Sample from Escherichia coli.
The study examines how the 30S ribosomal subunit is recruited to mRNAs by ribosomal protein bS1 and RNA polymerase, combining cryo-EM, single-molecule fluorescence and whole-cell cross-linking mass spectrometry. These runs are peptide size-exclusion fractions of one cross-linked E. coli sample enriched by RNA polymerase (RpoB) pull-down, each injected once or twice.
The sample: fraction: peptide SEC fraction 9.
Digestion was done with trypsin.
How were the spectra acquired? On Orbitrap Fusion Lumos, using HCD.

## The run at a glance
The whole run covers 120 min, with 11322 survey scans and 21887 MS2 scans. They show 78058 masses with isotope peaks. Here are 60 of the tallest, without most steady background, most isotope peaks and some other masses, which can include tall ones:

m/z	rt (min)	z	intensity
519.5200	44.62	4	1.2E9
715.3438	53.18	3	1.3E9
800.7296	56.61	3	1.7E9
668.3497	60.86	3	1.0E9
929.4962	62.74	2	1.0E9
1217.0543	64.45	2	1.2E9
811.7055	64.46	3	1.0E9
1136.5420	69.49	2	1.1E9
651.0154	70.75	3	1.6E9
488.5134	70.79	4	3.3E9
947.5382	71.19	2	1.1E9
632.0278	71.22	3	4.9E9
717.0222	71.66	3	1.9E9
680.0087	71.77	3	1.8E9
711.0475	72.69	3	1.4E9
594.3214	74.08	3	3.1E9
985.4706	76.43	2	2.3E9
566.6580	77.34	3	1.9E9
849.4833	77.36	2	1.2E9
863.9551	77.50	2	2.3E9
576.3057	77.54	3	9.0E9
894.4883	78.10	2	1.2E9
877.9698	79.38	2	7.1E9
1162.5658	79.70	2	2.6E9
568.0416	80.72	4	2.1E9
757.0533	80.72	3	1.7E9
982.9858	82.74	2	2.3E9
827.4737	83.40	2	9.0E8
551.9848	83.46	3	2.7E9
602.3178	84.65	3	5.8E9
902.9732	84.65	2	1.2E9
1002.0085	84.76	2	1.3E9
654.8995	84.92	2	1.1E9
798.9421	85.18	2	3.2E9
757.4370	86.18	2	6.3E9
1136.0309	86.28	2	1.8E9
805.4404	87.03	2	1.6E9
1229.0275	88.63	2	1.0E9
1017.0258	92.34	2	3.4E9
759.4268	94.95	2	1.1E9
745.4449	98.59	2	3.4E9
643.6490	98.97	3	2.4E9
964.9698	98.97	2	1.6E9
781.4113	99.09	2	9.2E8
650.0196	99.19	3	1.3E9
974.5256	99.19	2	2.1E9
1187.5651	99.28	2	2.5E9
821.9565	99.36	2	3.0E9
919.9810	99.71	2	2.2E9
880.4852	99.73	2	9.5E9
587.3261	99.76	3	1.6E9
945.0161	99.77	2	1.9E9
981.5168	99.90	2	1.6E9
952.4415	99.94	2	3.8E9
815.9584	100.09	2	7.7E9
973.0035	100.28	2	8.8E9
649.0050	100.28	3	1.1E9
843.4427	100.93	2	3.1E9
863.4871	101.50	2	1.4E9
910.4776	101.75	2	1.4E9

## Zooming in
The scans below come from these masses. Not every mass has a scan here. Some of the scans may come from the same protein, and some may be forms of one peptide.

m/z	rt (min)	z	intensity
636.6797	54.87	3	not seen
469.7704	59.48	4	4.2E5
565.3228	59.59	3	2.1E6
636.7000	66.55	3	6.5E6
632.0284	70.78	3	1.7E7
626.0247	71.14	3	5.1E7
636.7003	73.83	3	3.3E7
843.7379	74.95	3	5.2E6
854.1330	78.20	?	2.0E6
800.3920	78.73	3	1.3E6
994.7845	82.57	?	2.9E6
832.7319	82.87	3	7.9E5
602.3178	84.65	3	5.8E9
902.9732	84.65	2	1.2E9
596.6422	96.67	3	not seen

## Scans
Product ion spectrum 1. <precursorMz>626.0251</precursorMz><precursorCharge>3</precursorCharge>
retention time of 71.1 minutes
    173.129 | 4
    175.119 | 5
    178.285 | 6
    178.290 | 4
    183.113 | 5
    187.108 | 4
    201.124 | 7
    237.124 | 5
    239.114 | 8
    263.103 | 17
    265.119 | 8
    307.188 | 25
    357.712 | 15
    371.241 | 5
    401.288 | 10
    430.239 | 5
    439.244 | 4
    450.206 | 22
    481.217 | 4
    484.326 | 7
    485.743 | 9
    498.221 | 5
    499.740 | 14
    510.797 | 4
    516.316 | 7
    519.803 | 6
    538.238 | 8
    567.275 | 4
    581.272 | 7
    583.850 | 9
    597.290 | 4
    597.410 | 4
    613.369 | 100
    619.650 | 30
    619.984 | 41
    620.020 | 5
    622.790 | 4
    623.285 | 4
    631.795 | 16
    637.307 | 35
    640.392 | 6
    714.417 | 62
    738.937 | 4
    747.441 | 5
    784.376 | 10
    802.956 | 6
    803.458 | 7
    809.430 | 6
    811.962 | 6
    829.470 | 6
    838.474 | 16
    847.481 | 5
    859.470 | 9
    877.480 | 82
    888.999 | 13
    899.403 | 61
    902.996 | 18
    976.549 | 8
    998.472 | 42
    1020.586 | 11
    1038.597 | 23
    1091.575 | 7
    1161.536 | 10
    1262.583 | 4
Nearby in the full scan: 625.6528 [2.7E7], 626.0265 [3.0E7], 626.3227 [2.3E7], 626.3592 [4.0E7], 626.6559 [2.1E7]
Annotation:
* 175.12 = y1
* 371.24 = y3
* 484.33 = y4
* 597.41 = y5
* 1038.60 = y10
* 519.80 = y10²⁺
* 583.85 = y11²⁺
* 640.39 = y12²⁺
* 747.44 = y14²⁺
* 811.96 = y15²⁺
* 847.48 = y16²⁺
* 889.00 = y17²⁺
* 183.11 = b2
* 498.22 = b5
* 597.29 = b6
* 838.47 = b8
* 802.96 = b16²⁺
* 1020.59 = y10-H2O
* 510.80 = y10-H2O²⁺
* 620.02 = parent-H2O³⁺
* 803.46 = b16²⁺ M+1
Likeliest peptide: VT(-h2o)AEDVLKPGTADILVPR
Certainty: moderate
Close rivals: VTAE(-h2o)DVLKPGTADILVPR, very weak
Localization is not certain.
From: DNA-directed RNA polymerase subunit beta' (rpoC, P0A8T8)

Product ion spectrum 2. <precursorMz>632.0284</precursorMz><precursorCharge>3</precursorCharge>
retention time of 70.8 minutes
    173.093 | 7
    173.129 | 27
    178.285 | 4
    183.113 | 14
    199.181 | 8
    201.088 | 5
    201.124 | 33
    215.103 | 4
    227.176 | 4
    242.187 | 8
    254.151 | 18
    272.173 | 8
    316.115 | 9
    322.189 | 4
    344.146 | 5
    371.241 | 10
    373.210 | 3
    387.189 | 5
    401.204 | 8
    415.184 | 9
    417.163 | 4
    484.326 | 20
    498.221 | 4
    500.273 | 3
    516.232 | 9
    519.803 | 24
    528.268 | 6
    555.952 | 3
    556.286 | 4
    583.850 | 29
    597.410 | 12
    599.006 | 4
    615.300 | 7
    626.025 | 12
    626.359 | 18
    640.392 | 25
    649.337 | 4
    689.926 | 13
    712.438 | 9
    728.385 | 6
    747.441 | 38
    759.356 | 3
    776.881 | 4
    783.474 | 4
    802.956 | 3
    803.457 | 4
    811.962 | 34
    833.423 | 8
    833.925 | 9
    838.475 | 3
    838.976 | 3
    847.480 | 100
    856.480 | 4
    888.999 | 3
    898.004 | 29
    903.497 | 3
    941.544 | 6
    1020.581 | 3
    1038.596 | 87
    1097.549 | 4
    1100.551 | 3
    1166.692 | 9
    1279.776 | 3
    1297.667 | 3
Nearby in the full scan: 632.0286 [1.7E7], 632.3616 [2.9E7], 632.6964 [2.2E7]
Annotation:
* 272.17 = y2
* 371.24 = y3
* 484.33 = y4
* 597.41 = y5
* 712.44 = y6
* 783.47 = y7
* 941.54 = y9
* 1038.60 = y10
* 519.80 = y10²⁺
* 1166.69 = y11
* 583.85 = y11²⁺
* 1279.78 = y12
* 640.39 = y12²⁺
* 689.93 = y13²⁺
* 747.44 = y14²⁺
* 847.48 = y16²⁺
* 898.00 = y17²⁺
* 599.01 = y17³⁺
* 201.12 = b2
* 401.20 = b4
* 516.23 = b5
* 615.30 = b6
* 728.39 = b7
* 856.48 = b8
* 1297.67 = b13
* 649.34 = b13²⁺
* 811.96 = b16²⁺
* 1020.58 = y10-H2O
* 889.00 = y17-H2O²⁺
* 183.11 = b2-H2O
* 254.15 = b3-H2O
* 498.22 = b5-H2O
* 838.48 = b8-H2O
* 802.96 = b16-H2O²⁺
* 173.13 = a2
* 373.21 = a4
* 626.03 = parent-H2O³⁺
* 173.09 = int. TA
* 199.18 = int. IL-CO
* 201.09 = int. AE
* 215.10 = int. DV
* 227.18 = int. IL
* 242.19 = int. LK
* 316.12 = int. AED
* 344.15 = int. EDV
* 415.18 = int. AEDV
* 417.16 = int. TAED
* 626.36 = parent-H2O³⁺ M+1
* 803.46 = b16-H2O²⁺ M+1
Likeliest peptide: VTAEDVLKPGTADILVPR
Certainty: very strong
Close rivals: none found
From: DNA-directed RNA polymerase subunit beta' (rpoC, P0A8T8)

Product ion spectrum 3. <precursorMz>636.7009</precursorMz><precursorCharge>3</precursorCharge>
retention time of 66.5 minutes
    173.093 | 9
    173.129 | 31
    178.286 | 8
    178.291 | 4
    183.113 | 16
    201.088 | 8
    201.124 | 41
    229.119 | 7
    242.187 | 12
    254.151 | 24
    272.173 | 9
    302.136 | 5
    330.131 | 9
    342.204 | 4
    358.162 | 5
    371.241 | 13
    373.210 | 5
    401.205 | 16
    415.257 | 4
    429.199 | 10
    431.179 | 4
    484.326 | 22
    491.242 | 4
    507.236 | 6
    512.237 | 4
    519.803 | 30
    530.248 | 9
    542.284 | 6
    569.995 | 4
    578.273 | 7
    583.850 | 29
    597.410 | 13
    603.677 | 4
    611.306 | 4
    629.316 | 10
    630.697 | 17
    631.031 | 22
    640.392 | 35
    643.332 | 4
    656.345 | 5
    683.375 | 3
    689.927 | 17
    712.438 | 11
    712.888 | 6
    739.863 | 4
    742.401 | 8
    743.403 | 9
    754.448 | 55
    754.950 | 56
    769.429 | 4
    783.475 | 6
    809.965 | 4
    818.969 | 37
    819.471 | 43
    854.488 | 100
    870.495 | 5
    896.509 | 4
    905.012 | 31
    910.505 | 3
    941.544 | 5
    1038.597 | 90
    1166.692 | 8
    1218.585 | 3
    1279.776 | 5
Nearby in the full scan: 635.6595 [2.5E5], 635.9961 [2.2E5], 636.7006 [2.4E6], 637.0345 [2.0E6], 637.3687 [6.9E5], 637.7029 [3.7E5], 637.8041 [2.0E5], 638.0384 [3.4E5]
Annotation: none made
Likeliest peptide: no peptide assigned

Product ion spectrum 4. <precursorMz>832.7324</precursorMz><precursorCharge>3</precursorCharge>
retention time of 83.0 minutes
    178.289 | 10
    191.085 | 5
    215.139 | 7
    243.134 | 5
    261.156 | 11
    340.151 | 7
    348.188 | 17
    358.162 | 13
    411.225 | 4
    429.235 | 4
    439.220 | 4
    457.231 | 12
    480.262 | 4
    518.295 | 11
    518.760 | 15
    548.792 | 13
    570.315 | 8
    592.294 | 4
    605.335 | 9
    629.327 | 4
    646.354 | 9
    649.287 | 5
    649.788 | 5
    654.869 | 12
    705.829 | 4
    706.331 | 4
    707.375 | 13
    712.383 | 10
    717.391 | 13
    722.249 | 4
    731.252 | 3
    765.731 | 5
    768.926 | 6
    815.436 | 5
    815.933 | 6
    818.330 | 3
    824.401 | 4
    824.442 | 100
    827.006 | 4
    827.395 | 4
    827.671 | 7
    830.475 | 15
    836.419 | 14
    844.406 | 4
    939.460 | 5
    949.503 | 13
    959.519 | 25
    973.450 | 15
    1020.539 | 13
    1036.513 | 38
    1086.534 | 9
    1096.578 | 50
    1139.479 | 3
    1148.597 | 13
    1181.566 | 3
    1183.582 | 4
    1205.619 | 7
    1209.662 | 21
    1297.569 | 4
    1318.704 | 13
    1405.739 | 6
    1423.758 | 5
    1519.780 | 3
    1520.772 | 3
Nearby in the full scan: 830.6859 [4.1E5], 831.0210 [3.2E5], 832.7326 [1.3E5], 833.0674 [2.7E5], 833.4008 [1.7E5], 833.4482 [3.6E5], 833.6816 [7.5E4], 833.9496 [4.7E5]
Annotation: none made
Likeliest peptide: none found

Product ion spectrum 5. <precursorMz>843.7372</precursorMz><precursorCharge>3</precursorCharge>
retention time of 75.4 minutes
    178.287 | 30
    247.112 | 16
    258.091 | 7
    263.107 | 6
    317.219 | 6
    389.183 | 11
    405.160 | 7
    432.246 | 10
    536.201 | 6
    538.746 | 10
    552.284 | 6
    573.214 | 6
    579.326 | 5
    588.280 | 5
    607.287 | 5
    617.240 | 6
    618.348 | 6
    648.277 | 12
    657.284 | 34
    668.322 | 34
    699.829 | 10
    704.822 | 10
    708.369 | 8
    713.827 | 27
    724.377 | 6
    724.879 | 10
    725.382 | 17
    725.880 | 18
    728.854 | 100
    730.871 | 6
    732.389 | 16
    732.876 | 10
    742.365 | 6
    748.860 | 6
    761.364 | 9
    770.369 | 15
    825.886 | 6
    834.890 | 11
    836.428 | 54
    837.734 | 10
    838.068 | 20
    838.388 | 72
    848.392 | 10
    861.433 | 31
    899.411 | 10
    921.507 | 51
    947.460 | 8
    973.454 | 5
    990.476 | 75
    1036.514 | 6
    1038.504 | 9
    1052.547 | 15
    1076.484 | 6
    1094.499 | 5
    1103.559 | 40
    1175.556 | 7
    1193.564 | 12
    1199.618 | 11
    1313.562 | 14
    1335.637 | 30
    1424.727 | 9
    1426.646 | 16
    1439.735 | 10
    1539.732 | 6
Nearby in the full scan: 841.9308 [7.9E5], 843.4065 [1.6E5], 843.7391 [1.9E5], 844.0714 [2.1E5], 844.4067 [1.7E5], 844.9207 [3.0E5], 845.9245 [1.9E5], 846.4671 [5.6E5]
Annotation:
* 317.22 = y3
* 432.25 = y4
* 618.35 = y6
* 732.39 = y7
* 861.43 = y8
* 990.48 = y9
* 1103.56 = y10
* 552.28 = y10²⁺
* 579.33 = b5
* 708.37 = b6
* 836.43 = b7
* 1038.50 = b8
* 1313.56 = b10
* 657.28 = b10²⁺
* 1426.65 = b11
* 713.83 = b11²⁺
* 1539.73 = b12
* 770.37 = b12²⁺
* 834.89 = b13²⁺
* 899.41 = b14²⁺
* 973.45 = y9-NH3
* 1199.62 = y11-NH3
* 838.39 = y14-H2O²⁺
* 648.28 = b10-H2O²⁺
* 704.82 = b11-H2O²⁺
* 761.36 = b12-H2O²⁺
* 825.89 = b13-H2O²⁺
* 837.73 = parent-H2O³⁺
* 838.07 = parent-NH3³⁺
Likeliest peptide: NTLLHEQW(ox)C(cam)DLLEENSVDAVK
Certainty: strong
Close rivals: none found
From: DNA-directed RNA polymerase subunit beta' (rpoC, P0A8T8)

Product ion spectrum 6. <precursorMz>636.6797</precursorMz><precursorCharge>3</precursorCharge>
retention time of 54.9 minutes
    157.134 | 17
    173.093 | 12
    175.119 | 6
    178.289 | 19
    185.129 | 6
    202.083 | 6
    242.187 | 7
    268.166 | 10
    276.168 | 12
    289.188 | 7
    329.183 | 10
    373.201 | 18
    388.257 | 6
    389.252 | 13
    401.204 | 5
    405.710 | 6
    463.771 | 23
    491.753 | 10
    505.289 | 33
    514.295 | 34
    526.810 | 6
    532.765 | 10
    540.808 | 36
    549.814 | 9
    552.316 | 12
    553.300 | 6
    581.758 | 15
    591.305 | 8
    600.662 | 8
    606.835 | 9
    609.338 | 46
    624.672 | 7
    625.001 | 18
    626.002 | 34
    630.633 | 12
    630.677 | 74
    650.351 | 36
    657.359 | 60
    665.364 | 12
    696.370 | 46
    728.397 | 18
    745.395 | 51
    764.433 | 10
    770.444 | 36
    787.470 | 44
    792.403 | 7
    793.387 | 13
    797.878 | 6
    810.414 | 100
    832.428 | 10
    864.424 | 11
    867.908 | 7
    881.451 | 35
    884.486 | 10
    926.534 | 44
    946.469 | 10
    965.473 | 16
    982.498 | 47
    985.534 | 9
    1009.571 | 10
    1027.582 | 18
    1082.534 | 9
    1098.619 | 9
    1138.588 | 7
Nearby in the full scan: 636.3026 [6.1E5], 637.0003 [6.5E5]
Annotation:
* 175.12 = y1
* 276.17 = y2
* 389.25 = y3
* 552.32 = y4
* 609.34 = y5
* 696.37 = y6
* 810.41 = y7
* 405.71 = y7²⁺
* 881.45 = y8
* 982.50 = y9
* 491.75 = y9²⁺
* 1138.59 = y10
* 657.36 = b7
* 329.18 = b7²⁺
* 770.44 = b8
* 926.53 = b9
* 463.77 = b9²⁺
* 1027.58 = b10
* 514.30 = b10²⁺
* 1098.62 = b11
* 549.81 = b11²⁺
* 606.84 = b12²⁺
* 650.35 = b13²⁺
* 792.40 = y7-H2O
* 793.39 = y7-NH3
* 864.42 = y8-NH3
* 965.47 = y9-NH3
* 1009.57 = b10-H2O
* 505.29 = b10-H2O²⁺
* 540.81 = b11-H2O²⁺
* 630.68 = parent-H2O³⁺
* 157.13 = int. LA-CO
* 173.09 = int. TA
* 185.13 = int. LA
* 202.08 = int. NS
* 401.20 = int. LADT
Likeliest peptide: KGLADTALK(fo)TANSGYLTR
Certainty: strong
Close rivals: none found
From: DNA-directed RNA polymerase subunit beta' (rpoC, P0A8T8)

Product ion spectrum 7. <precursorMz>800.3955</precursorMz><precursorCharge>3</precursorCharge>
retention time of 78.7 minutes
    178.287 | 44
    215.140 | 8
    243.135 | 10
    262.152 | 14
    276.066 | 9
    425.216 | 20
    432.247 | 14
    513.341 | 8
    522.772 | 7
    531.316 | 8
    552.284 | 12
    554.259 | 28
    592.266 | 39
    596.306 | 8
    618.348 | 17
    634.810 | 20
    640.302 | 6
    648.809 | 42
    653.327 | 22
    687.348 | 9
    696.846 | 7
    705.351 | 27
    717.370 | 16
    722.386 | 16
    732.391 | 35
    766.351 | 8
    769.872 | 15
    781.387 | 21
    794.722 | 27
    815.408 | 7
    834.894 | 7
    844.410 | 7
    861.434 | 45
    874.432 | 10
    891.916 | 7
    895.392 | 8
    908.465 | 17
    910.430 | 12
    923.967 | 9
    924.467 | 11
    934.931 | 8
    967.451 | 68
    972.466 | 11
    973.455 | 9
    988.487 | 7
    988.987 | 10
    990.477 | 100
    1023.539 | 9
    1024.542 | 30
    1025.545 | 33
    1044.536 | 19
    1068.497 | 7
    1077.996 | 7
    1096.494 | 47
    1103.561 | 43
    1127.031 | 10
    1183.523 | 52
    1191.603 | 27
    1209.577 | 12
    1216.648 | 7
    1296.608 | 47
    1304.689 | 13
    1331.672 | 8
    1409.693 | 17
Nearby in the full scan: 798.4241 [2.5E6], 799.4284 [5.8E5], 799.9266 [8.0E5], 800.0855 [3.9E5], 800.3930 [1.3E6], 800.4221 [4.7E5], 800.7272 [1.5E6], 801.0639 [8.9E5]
Against scan 5, the neutral mass is about 130.03 Da lighter. Shared peaks include scan 5's y4, y6, y7, y8, y9, y10 and y10²⁺. Moved by the same mass, divided by the ion's charge: that scan's b8 to 908.47 (b7 here), b10 to 1183.52 (b9 here), b10²⁺ to 592.27 (b9²⁺ here), b11 to 1296.61 (b10 here), b11²⁺ to 648.81 (b10²⁺ here).
Annotation:
* 432.25 = y4
* 531.32 = y5
* 618.35 = y6
* 732.39 = y7
* 861.43 = y8
* 990.48 = y9
* 1103.56 = y10
* 552.28 = y10²⁺
* 1216.65 = y11
* 1331.67 = y12
* 215.14 = b2
* 722.39 = b6
* 908.47 = b7
* 1068.50 = b8
* 1183.52 = b9
* 592.27 = b9²⁺
* 1296.61 = b10
* 648.81 = b10²⁺
* 1409.69 = b11
* 705.35 = b11²⁺
* 769.87 = b12²⁺
* 934.93 = b15²⁺
* 1127.03 = b19²⁺
* 844.41 = y8-NH3
* 972.47 = y9-H2O
* 973.46 = y9-NH3
* 794.72 = parent-NH3³⁺
* 243.14 = int. LE
* 276.07 = int. C(cam)D
Likeliest peptide: TLLHEQWC(cam)DLLEENSVDAVK
Certainty: very strong
Close rivals: none found
From: DNA-directed RNA polymerase subunit beta' (rpoC, P0A8T8)

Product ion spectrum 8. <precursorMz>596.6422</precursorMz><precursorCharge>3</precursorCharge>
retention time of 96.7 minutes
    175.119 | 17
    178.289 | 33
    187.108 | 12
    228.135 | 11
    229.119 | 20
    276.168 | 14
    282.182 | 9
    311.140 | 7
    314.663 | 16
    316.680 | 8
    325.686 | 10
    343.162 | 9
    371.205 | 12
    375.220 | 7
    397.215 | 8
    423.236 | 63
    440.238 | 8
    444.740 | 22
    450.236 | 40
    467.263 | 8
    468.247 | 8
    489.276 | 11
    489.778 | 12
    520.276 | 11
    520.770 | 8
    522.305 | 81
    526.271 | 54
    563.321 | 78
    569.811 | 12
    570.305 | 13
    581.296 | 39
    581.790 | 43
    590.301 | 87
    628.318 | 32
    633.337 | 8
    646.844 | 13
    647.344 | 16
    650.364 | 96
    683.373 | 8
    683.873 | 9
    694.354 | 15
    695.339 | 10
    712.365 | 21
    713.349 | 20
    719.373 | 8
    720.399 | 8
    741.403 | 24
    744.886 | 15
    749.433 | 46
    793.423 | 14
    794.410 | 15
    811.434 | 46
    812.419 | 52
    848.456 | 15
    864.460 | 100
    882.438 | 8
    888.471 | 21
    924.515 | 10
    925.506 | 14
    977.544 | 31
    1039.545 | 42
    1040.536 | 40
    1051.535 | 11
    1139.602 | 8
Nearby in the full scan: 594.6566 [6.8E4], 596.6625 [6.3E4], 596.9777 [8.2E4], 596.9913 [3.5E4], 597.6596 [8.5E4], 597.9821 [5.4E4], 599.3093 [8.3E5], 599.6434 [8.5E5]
Annotation:
* 175.12 = y1
* 440.24 = y4
* 628.32 = y6
* 314.66 = y6²⁺
* 741.40 = y7
* 371.21 = y7²⁺
* 888.47 = y8
* 444.74 = y8²⁺
* 1051.54 = y9
* 526.27 = y9²⁺
* 590.30 = y10²⁺
* 646.84 = y11²⁺
* 744.89 = y13²⁺
* 581.30 = y10-H2O²⁺
* 581.79 = y10-NH3²⁺
* 719.37 = b7-H2O
* 882.44 = b8-H2O
* 647.34 = y11²⁺ M+1
Likeliest peptide: EGLN(-nh3)VLQYFISTHGAR
Certainty: moderate
Close rivals: none found
From: DNA-directed RNA polymerase subunit beta' (rpoC, P0A8T8), if the peptide is right

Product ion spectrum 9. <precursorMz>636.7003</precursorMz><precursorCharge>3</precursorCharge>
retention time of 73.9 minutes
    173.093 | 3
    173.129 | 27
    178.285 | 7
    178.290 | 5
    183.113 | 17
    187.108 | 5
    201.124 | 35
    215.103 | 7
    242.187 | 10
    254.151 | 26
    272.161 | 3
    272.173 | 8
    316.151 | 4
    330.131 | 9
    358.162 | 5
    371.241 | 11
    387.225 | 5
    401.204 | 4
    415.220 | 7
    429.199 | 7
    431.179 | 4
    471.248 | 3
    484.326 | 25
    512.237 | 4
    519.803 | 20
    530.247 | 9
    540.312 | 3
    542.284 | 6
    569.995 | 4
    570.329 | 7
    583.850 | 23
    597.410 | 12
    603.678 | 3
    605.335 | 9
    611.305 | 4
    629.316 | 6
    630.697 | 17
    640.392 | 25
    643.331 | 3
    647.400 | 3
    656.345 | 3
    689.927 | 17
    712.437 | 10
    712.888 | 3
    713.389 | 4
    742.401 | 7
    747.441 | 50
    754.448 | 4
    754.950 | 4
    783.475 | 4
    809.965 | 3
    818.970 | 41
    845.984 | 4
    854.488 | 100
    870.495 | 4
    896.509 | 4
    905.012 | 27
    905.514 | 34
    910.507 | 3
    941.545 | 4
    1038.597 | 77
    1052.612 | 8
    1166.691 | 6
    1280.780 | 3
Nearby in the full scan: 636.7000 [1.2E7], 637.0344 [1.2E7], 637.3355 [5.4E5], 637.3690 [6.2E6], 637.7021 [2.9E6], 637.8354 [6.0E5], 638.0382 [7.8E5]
Compared with scan 2, this peptide measures about 14.02 Da heavier. The peaks in common include that scan's y9, y10, y10²⁺, y11, y11²⁺, y12²⁺, y13²⁺ and y14²⁺. Shifted by that mass: that scan's b4 to 415.22, b5 to 530.25, b6 to 629.32, b7 to 742.40, b8 to 870.50.
Annotation:
* 272.17 = y2
* 371.24 = y3
* 484.33 = y4
* 597.41 = y5
* 712.44 = y6
* 783.48 = y7
* 941.55 = y9
* 1038.60 = y10
* 519.80 = y10²⁺
* 1166.69 = y11
* 583.85 = y11²⁺
* 640.39 = y12²⁺
* 689.93 = y13²⁺
* 747.44 = y14²⁺
* 854.49 = y16²⁺
* 570.00 = y16³⁺
* 905.01 = y17²⁺
* 603.68 = y17³⁺
* 201.12 = b2
* 272.16 = b3
* 415.22 = b4
* 530.25 = b5
* 629.32 = b6
* 742.40 = b7
* 870.50 = b8
* 656.35 = b13²⁺
* 712.89 = b14²⁺
* 818.97 = b16²⁺
* 183.11 = b2-H2O
* 254.15 = b3-H2O
* 512.24 = b5-H2O
* 611.31 = b6-H2O
* 809.97 = b16-H2O²⁺
* 173.13 = a2
* 387.23 = a4
* 630.70 = parent-H2O³⁺
* 173.09 = int. TA
* 187.11 = int. AE(me)-CO
* 215.10 = int. AE(me)
* 242.19 = int. LK
* 316.15 = int. TAE(me)
* 330.13 = int. AE(me)D
* 358.16 = int. E(me)DV
* 401.20 = int. TADI
* 429.20 = int. AE(me)DV
* 431.18 = int. TAE(me)D
* 471.25 = int. E(me)DVL
* 570.33 = y16³⁺ M+1
* 713.39 = b14²⁺ M+1
* 905.51 = y17²⁺ M+1
Likeliest peptide: VTAE(me)DVLKPGTADILVPR
Certainty: moderate
Close rivals: VTAED(me)VLKPGTADILVPR, very weak
Localization is not certain.
From: DNA-directed RNA polymerase subunit beta' (rpoC, P0A8T8)

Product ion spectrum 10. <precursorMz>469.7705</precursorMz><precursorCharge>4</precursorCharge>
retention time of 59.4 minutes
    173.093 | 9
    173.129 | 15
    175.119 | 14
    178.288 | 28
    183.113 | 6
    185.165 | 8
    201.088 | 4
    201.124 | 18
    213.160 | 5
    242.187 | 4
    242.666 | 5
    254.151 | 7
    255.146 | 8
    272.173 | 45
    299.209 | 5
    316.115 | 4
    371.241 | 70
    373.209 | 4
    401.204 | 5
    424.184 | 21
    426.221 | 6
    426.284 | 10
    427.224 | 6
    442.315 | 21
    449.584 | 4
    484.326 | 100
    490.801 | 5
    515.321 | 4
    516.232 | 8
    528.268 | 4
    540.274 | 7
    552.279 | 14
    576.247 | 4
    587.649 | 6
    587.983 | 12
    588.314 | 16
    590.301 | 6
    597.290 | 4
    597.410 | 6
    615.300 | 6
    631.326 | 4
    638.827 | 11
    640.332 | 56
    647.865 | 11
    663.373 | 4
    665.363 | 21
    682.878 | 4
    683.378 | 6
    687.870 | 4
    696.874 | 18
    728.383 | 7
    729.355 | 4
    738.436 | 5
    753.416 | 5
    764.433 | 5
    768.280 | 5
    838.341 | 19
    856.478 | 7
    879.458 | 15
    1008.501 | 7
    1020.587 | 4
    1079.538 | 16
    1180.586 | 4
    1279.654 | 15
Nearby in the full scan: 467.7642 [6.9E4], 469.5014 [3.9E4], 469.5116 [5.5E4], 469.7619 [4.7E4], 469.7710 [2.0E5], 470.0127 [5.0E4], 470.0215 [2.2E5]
Relative to scan 2, the neutral mass is about 18.01 Da lighter. The peaks in common include that scan's b5, b6, b7, b8, y2, y3, y4 and y5. Moved by the same mass, divided by the ion's charge: scan 2's b13 to 1279.65, b13²⁺ to 640.33, y10 to 1020.59, y14²⁺ to 738.44.
Annotation:
* 175.12 = y1
* 272.17 = y2
* 371.24 = y3
* 484.33 = y4
* 242.67 = y4²⁺
* 597.41 = y5
* 299.21 = y5²⁺
* 1020.59 = y10
* 738.44 = y14²⁺
* 201.12 = b2
* 401.20 = b4
* 516.23 = b5
* 615.30 = b6
* 728.38 = b7
* 856.48 = b8
* 1279.65 = b13
* 640.33 = b13²⁺
* 696.87 = b14²⁺
* 753.42 = b15²⁺
* 255.15 = y2-NH3
* 183.11 = b2-H2O
* 254.15 = b3-H2O
* 597.29 = b6-H2O
* 631.33 = b13-H2O²⁺
* 687.87 = b14-H2O²⁺
* 173.13 = a2
* 373.21 = a4
* 173.09 = int. TA
* 185.17 = int. VL-CO
* 201.09 = int. AE
* 213.16 = int. VL
* 242.19 = int. LK
* 316.12 = int. AED
* 424.18 = int. PGT(-h2o)AD
Likeliest peptide: VTAEDVLKPGT(-h2o)ADILVPR
Certainty: weak
Close rivals: VTAEDVLKPGTAD(-h2o)ILVPR, very weak
Localization is not certain.
From: DNA-directed RNA polymerase subunit beta' (rpoC, P0A8T8)

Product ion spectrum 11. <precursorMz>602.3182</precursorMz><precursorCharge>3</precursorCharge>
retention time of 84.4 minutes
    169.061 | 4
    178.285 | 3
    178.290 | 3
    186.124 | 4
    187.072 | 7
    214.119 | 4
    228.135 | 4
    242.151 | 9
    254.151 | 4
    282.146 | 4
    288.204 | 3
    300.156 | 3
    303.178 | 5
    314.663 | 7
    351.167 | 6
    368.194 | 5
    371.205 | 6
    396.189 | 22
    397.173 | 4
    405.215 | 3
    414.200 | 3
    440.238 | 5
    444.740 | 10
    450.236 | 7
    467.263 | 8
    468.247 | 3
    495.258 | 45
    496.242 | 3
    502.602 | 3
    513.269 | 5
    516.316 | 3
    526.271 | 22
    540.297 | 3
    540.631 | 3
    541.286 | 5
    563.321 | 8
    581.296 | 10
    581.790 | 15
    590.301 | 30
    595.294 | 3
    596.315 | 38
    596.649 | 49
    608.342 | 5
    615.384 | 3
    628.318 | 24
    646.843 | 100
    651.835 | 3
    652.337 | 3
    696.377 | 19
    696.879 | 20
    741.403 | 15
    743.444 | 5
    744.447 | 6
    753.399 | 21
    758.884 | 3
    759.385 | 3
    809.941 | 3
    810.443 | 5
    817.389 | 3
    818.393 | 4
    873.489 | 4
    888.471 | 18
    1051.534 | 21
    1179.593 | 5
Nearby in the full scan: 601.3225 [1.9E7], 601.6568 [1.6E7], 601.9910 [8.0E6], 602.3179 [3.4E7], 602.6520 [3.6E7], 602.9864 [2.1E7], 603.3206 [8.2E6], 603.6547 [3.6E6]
Annotation:
* 303.18 = y3
* 440.24 = y4
* 541.29 = y5
* 628.32 = y6
* 314.66 = y6²⁺
* 741.40 = y7
* 371.21 = y7²⁺
* 888.47 = y8
* 444.74 = y8²⁺
* 1051.53 = y9
* 526.27 = y9²⁺
* 1179.59 = y10
* 590.30 = y10²⁺
* 646.84 = y11²⁺
* 696.38 = y12²⁺
* 753.40 = y13²⁺
* 502.60 = y13³⁺
* 809.94 = y14²⁺
* 540.30 = y14³⁺
* 187.07 = b2
* 300.16 = b3
* 414.20 = b4
* 513.27 = b5
* 581.30 = y10-H2O²⁺
* 581.79 = y10-NH3²⁺
* 169.06 = b2-H2O
* 282.15 = b3-H2O
* 396.19 = b4-H2O
* 397.17 = b4-NH3
* 495.26 = b5-H2O
* 496.24 = b5-NH3
* 608.34 = b6-H2O
* 596.32 = parent-H2O³⁺
* 186.12 = int. NV-CO
* 214.12 = int. NV
* 228.14 = int. LN
* 242.15 = int. LQ
* 405.22 = int. LQY
* 540.63 = y14³⁺ M+1
* 596.65 = parent-H2O³⁺ M+1
* 696.88 = y12²⁺ M+1
* 810.44 = y14²⁺ M+1
Likeliest peptide: EGLNVLQYFISTHGAR
Certainty: very strong
Close rivals: none found
From: DNA-directed RNA polymerase subunit beta' (rpoC, P0A8T8)

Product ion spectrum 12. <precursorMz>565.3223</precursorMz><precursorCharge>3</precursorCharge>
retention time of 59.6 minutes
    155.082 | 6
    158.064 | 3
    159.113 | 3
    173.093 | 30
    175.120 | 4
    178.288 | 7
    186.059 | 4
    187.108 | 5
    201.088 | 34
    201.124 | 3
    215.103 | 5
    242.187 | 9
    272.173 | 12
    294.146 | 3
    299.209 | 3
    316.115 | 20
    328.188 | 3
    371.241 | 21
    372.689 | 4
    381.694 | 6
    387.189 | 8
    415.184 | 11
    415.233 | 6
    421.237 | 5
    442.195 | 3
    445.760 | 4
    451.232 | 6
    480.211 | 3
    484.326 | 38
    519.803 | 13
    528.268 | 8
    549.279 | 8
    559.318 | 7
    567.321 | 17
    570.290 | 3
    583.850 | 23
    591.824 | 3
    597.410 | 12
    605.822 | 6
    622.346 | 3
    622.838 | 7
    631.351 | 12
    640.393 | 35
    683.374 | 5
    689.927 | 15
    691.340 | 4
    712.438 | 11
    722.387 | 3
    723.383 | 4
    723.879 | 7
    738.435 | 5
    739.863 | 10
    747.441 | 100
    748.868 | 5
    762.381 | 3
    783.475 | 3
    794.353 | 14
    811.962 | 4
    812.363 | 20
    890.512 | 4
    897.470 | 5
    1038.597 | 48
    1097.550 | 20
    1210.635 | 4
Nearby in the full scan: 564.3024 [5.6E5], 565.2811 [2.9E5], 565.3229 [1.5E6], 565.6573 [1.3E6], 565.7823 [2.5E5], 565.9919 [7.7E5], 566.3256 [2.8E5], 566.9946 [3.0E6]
Relative to scan 2, the neutral mass is about 200.12 Da lighter. Shared peaks include scan 2's y6, y7, y10, y10²⁺, y11²⁺, y12²⁺, y13²⁺ and y14²⁺. Shifted by that mass: scan 2's b4 to 201.09 (b2 here), b5 to 316.12 (b3 here), b6 to 415.18 (b4 here), b7 to 528.27 (b5 here), b13 to 1097.55 (b11 here).
Annotation:
* 175.12 = y1
* 272.17 = y2
* 371.24 = y3
* 484.33 = y4
* 597.41 = y5
* 299.21 = y5²⁺
* 712.44 = y6
* 783.48 = y7
* 1038.60 = y10
* 519.80 = y10²⁺
* 583.85 = y11²⁺
* 640.39 = y12²⁺
* 689.93 = y13²⁺
* 747.44 = y14²⁺
* 811.96 = y15²⁺
* 201.09 = b2
* 316.12 = b3
* 415.18 = b4
* 528.27 = b5
* 1097.55 = b11
* 549.28 = b11²⁺
* 1210.64 = b12
* 605.82 = b12²⁺
* 738.44 = y14-H2O²⁺
* 173.09 = a2
* 387.19 = a4
* 559.32 = parent-H2O³⁺
* 155.08 = int. PG
* 187.11 = int. DV-CO
* 215.10 = int. DV
* 242.19 = int. LK
* 328.19 = int. DVL
* 442.20 = int. PGTAD
Likeliest peptide: AEDVLKPGTADILVPR
Certainty: very strong
Close rivals: none found
From: DNA-directed RNA polymerase subunit beta' (rpoC, P0A8T8)

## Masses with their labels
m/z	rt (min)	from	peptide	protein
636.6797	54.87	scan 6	KGLADTALK(fo)TANSGYLTR	rpoC
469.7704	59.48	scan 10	VTAEDVLKPGT(-h2o)ADILVPR (site uncertain)	rpoC
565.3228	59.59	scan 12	AEDVLKPGTADILVPR	rpoC
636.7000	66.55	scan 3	no label	-
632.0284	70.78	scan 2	VTAEDVLKPGTADILVPR	rpoC
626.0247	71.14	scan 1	VT(-h2o)AEDVLKPGTADILVPR (site uncertain)	rpoC
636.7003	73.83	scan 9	VTAE(me)DVLKPGTADILVPR (site uncertain)	rpoC
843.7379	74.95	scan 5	NTLLHEQW(ox)C(cam)DLLEENSVDAVK	rpoC
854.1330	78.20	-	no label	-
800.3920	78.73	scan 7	TLLHEQWC(cam)DLLEENSVDAVK	rpoC
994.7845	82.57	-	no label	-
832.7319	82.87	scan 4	no label	-
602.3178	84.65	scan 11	EGLNVLQYFISTHGAR	rpoC
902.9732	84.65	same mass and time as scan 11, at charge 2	EGLNVLQYFISTHGAR	rpoC
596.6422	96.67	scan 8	EGLN(-nh3)VLQYFISTHGAR (uncertain)	rpoC, if the peptide is right

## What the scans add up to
- Scans 1, 2, 5, 6, 7, 9, 10, 11 and 12: 6 peptides of DNA-directed RNA polymerase subunit beta' (rpoC, P0A8T8). These scans cover residues 765-798 and 843-881 of its 1407 residues. Scan 8 may belong here too.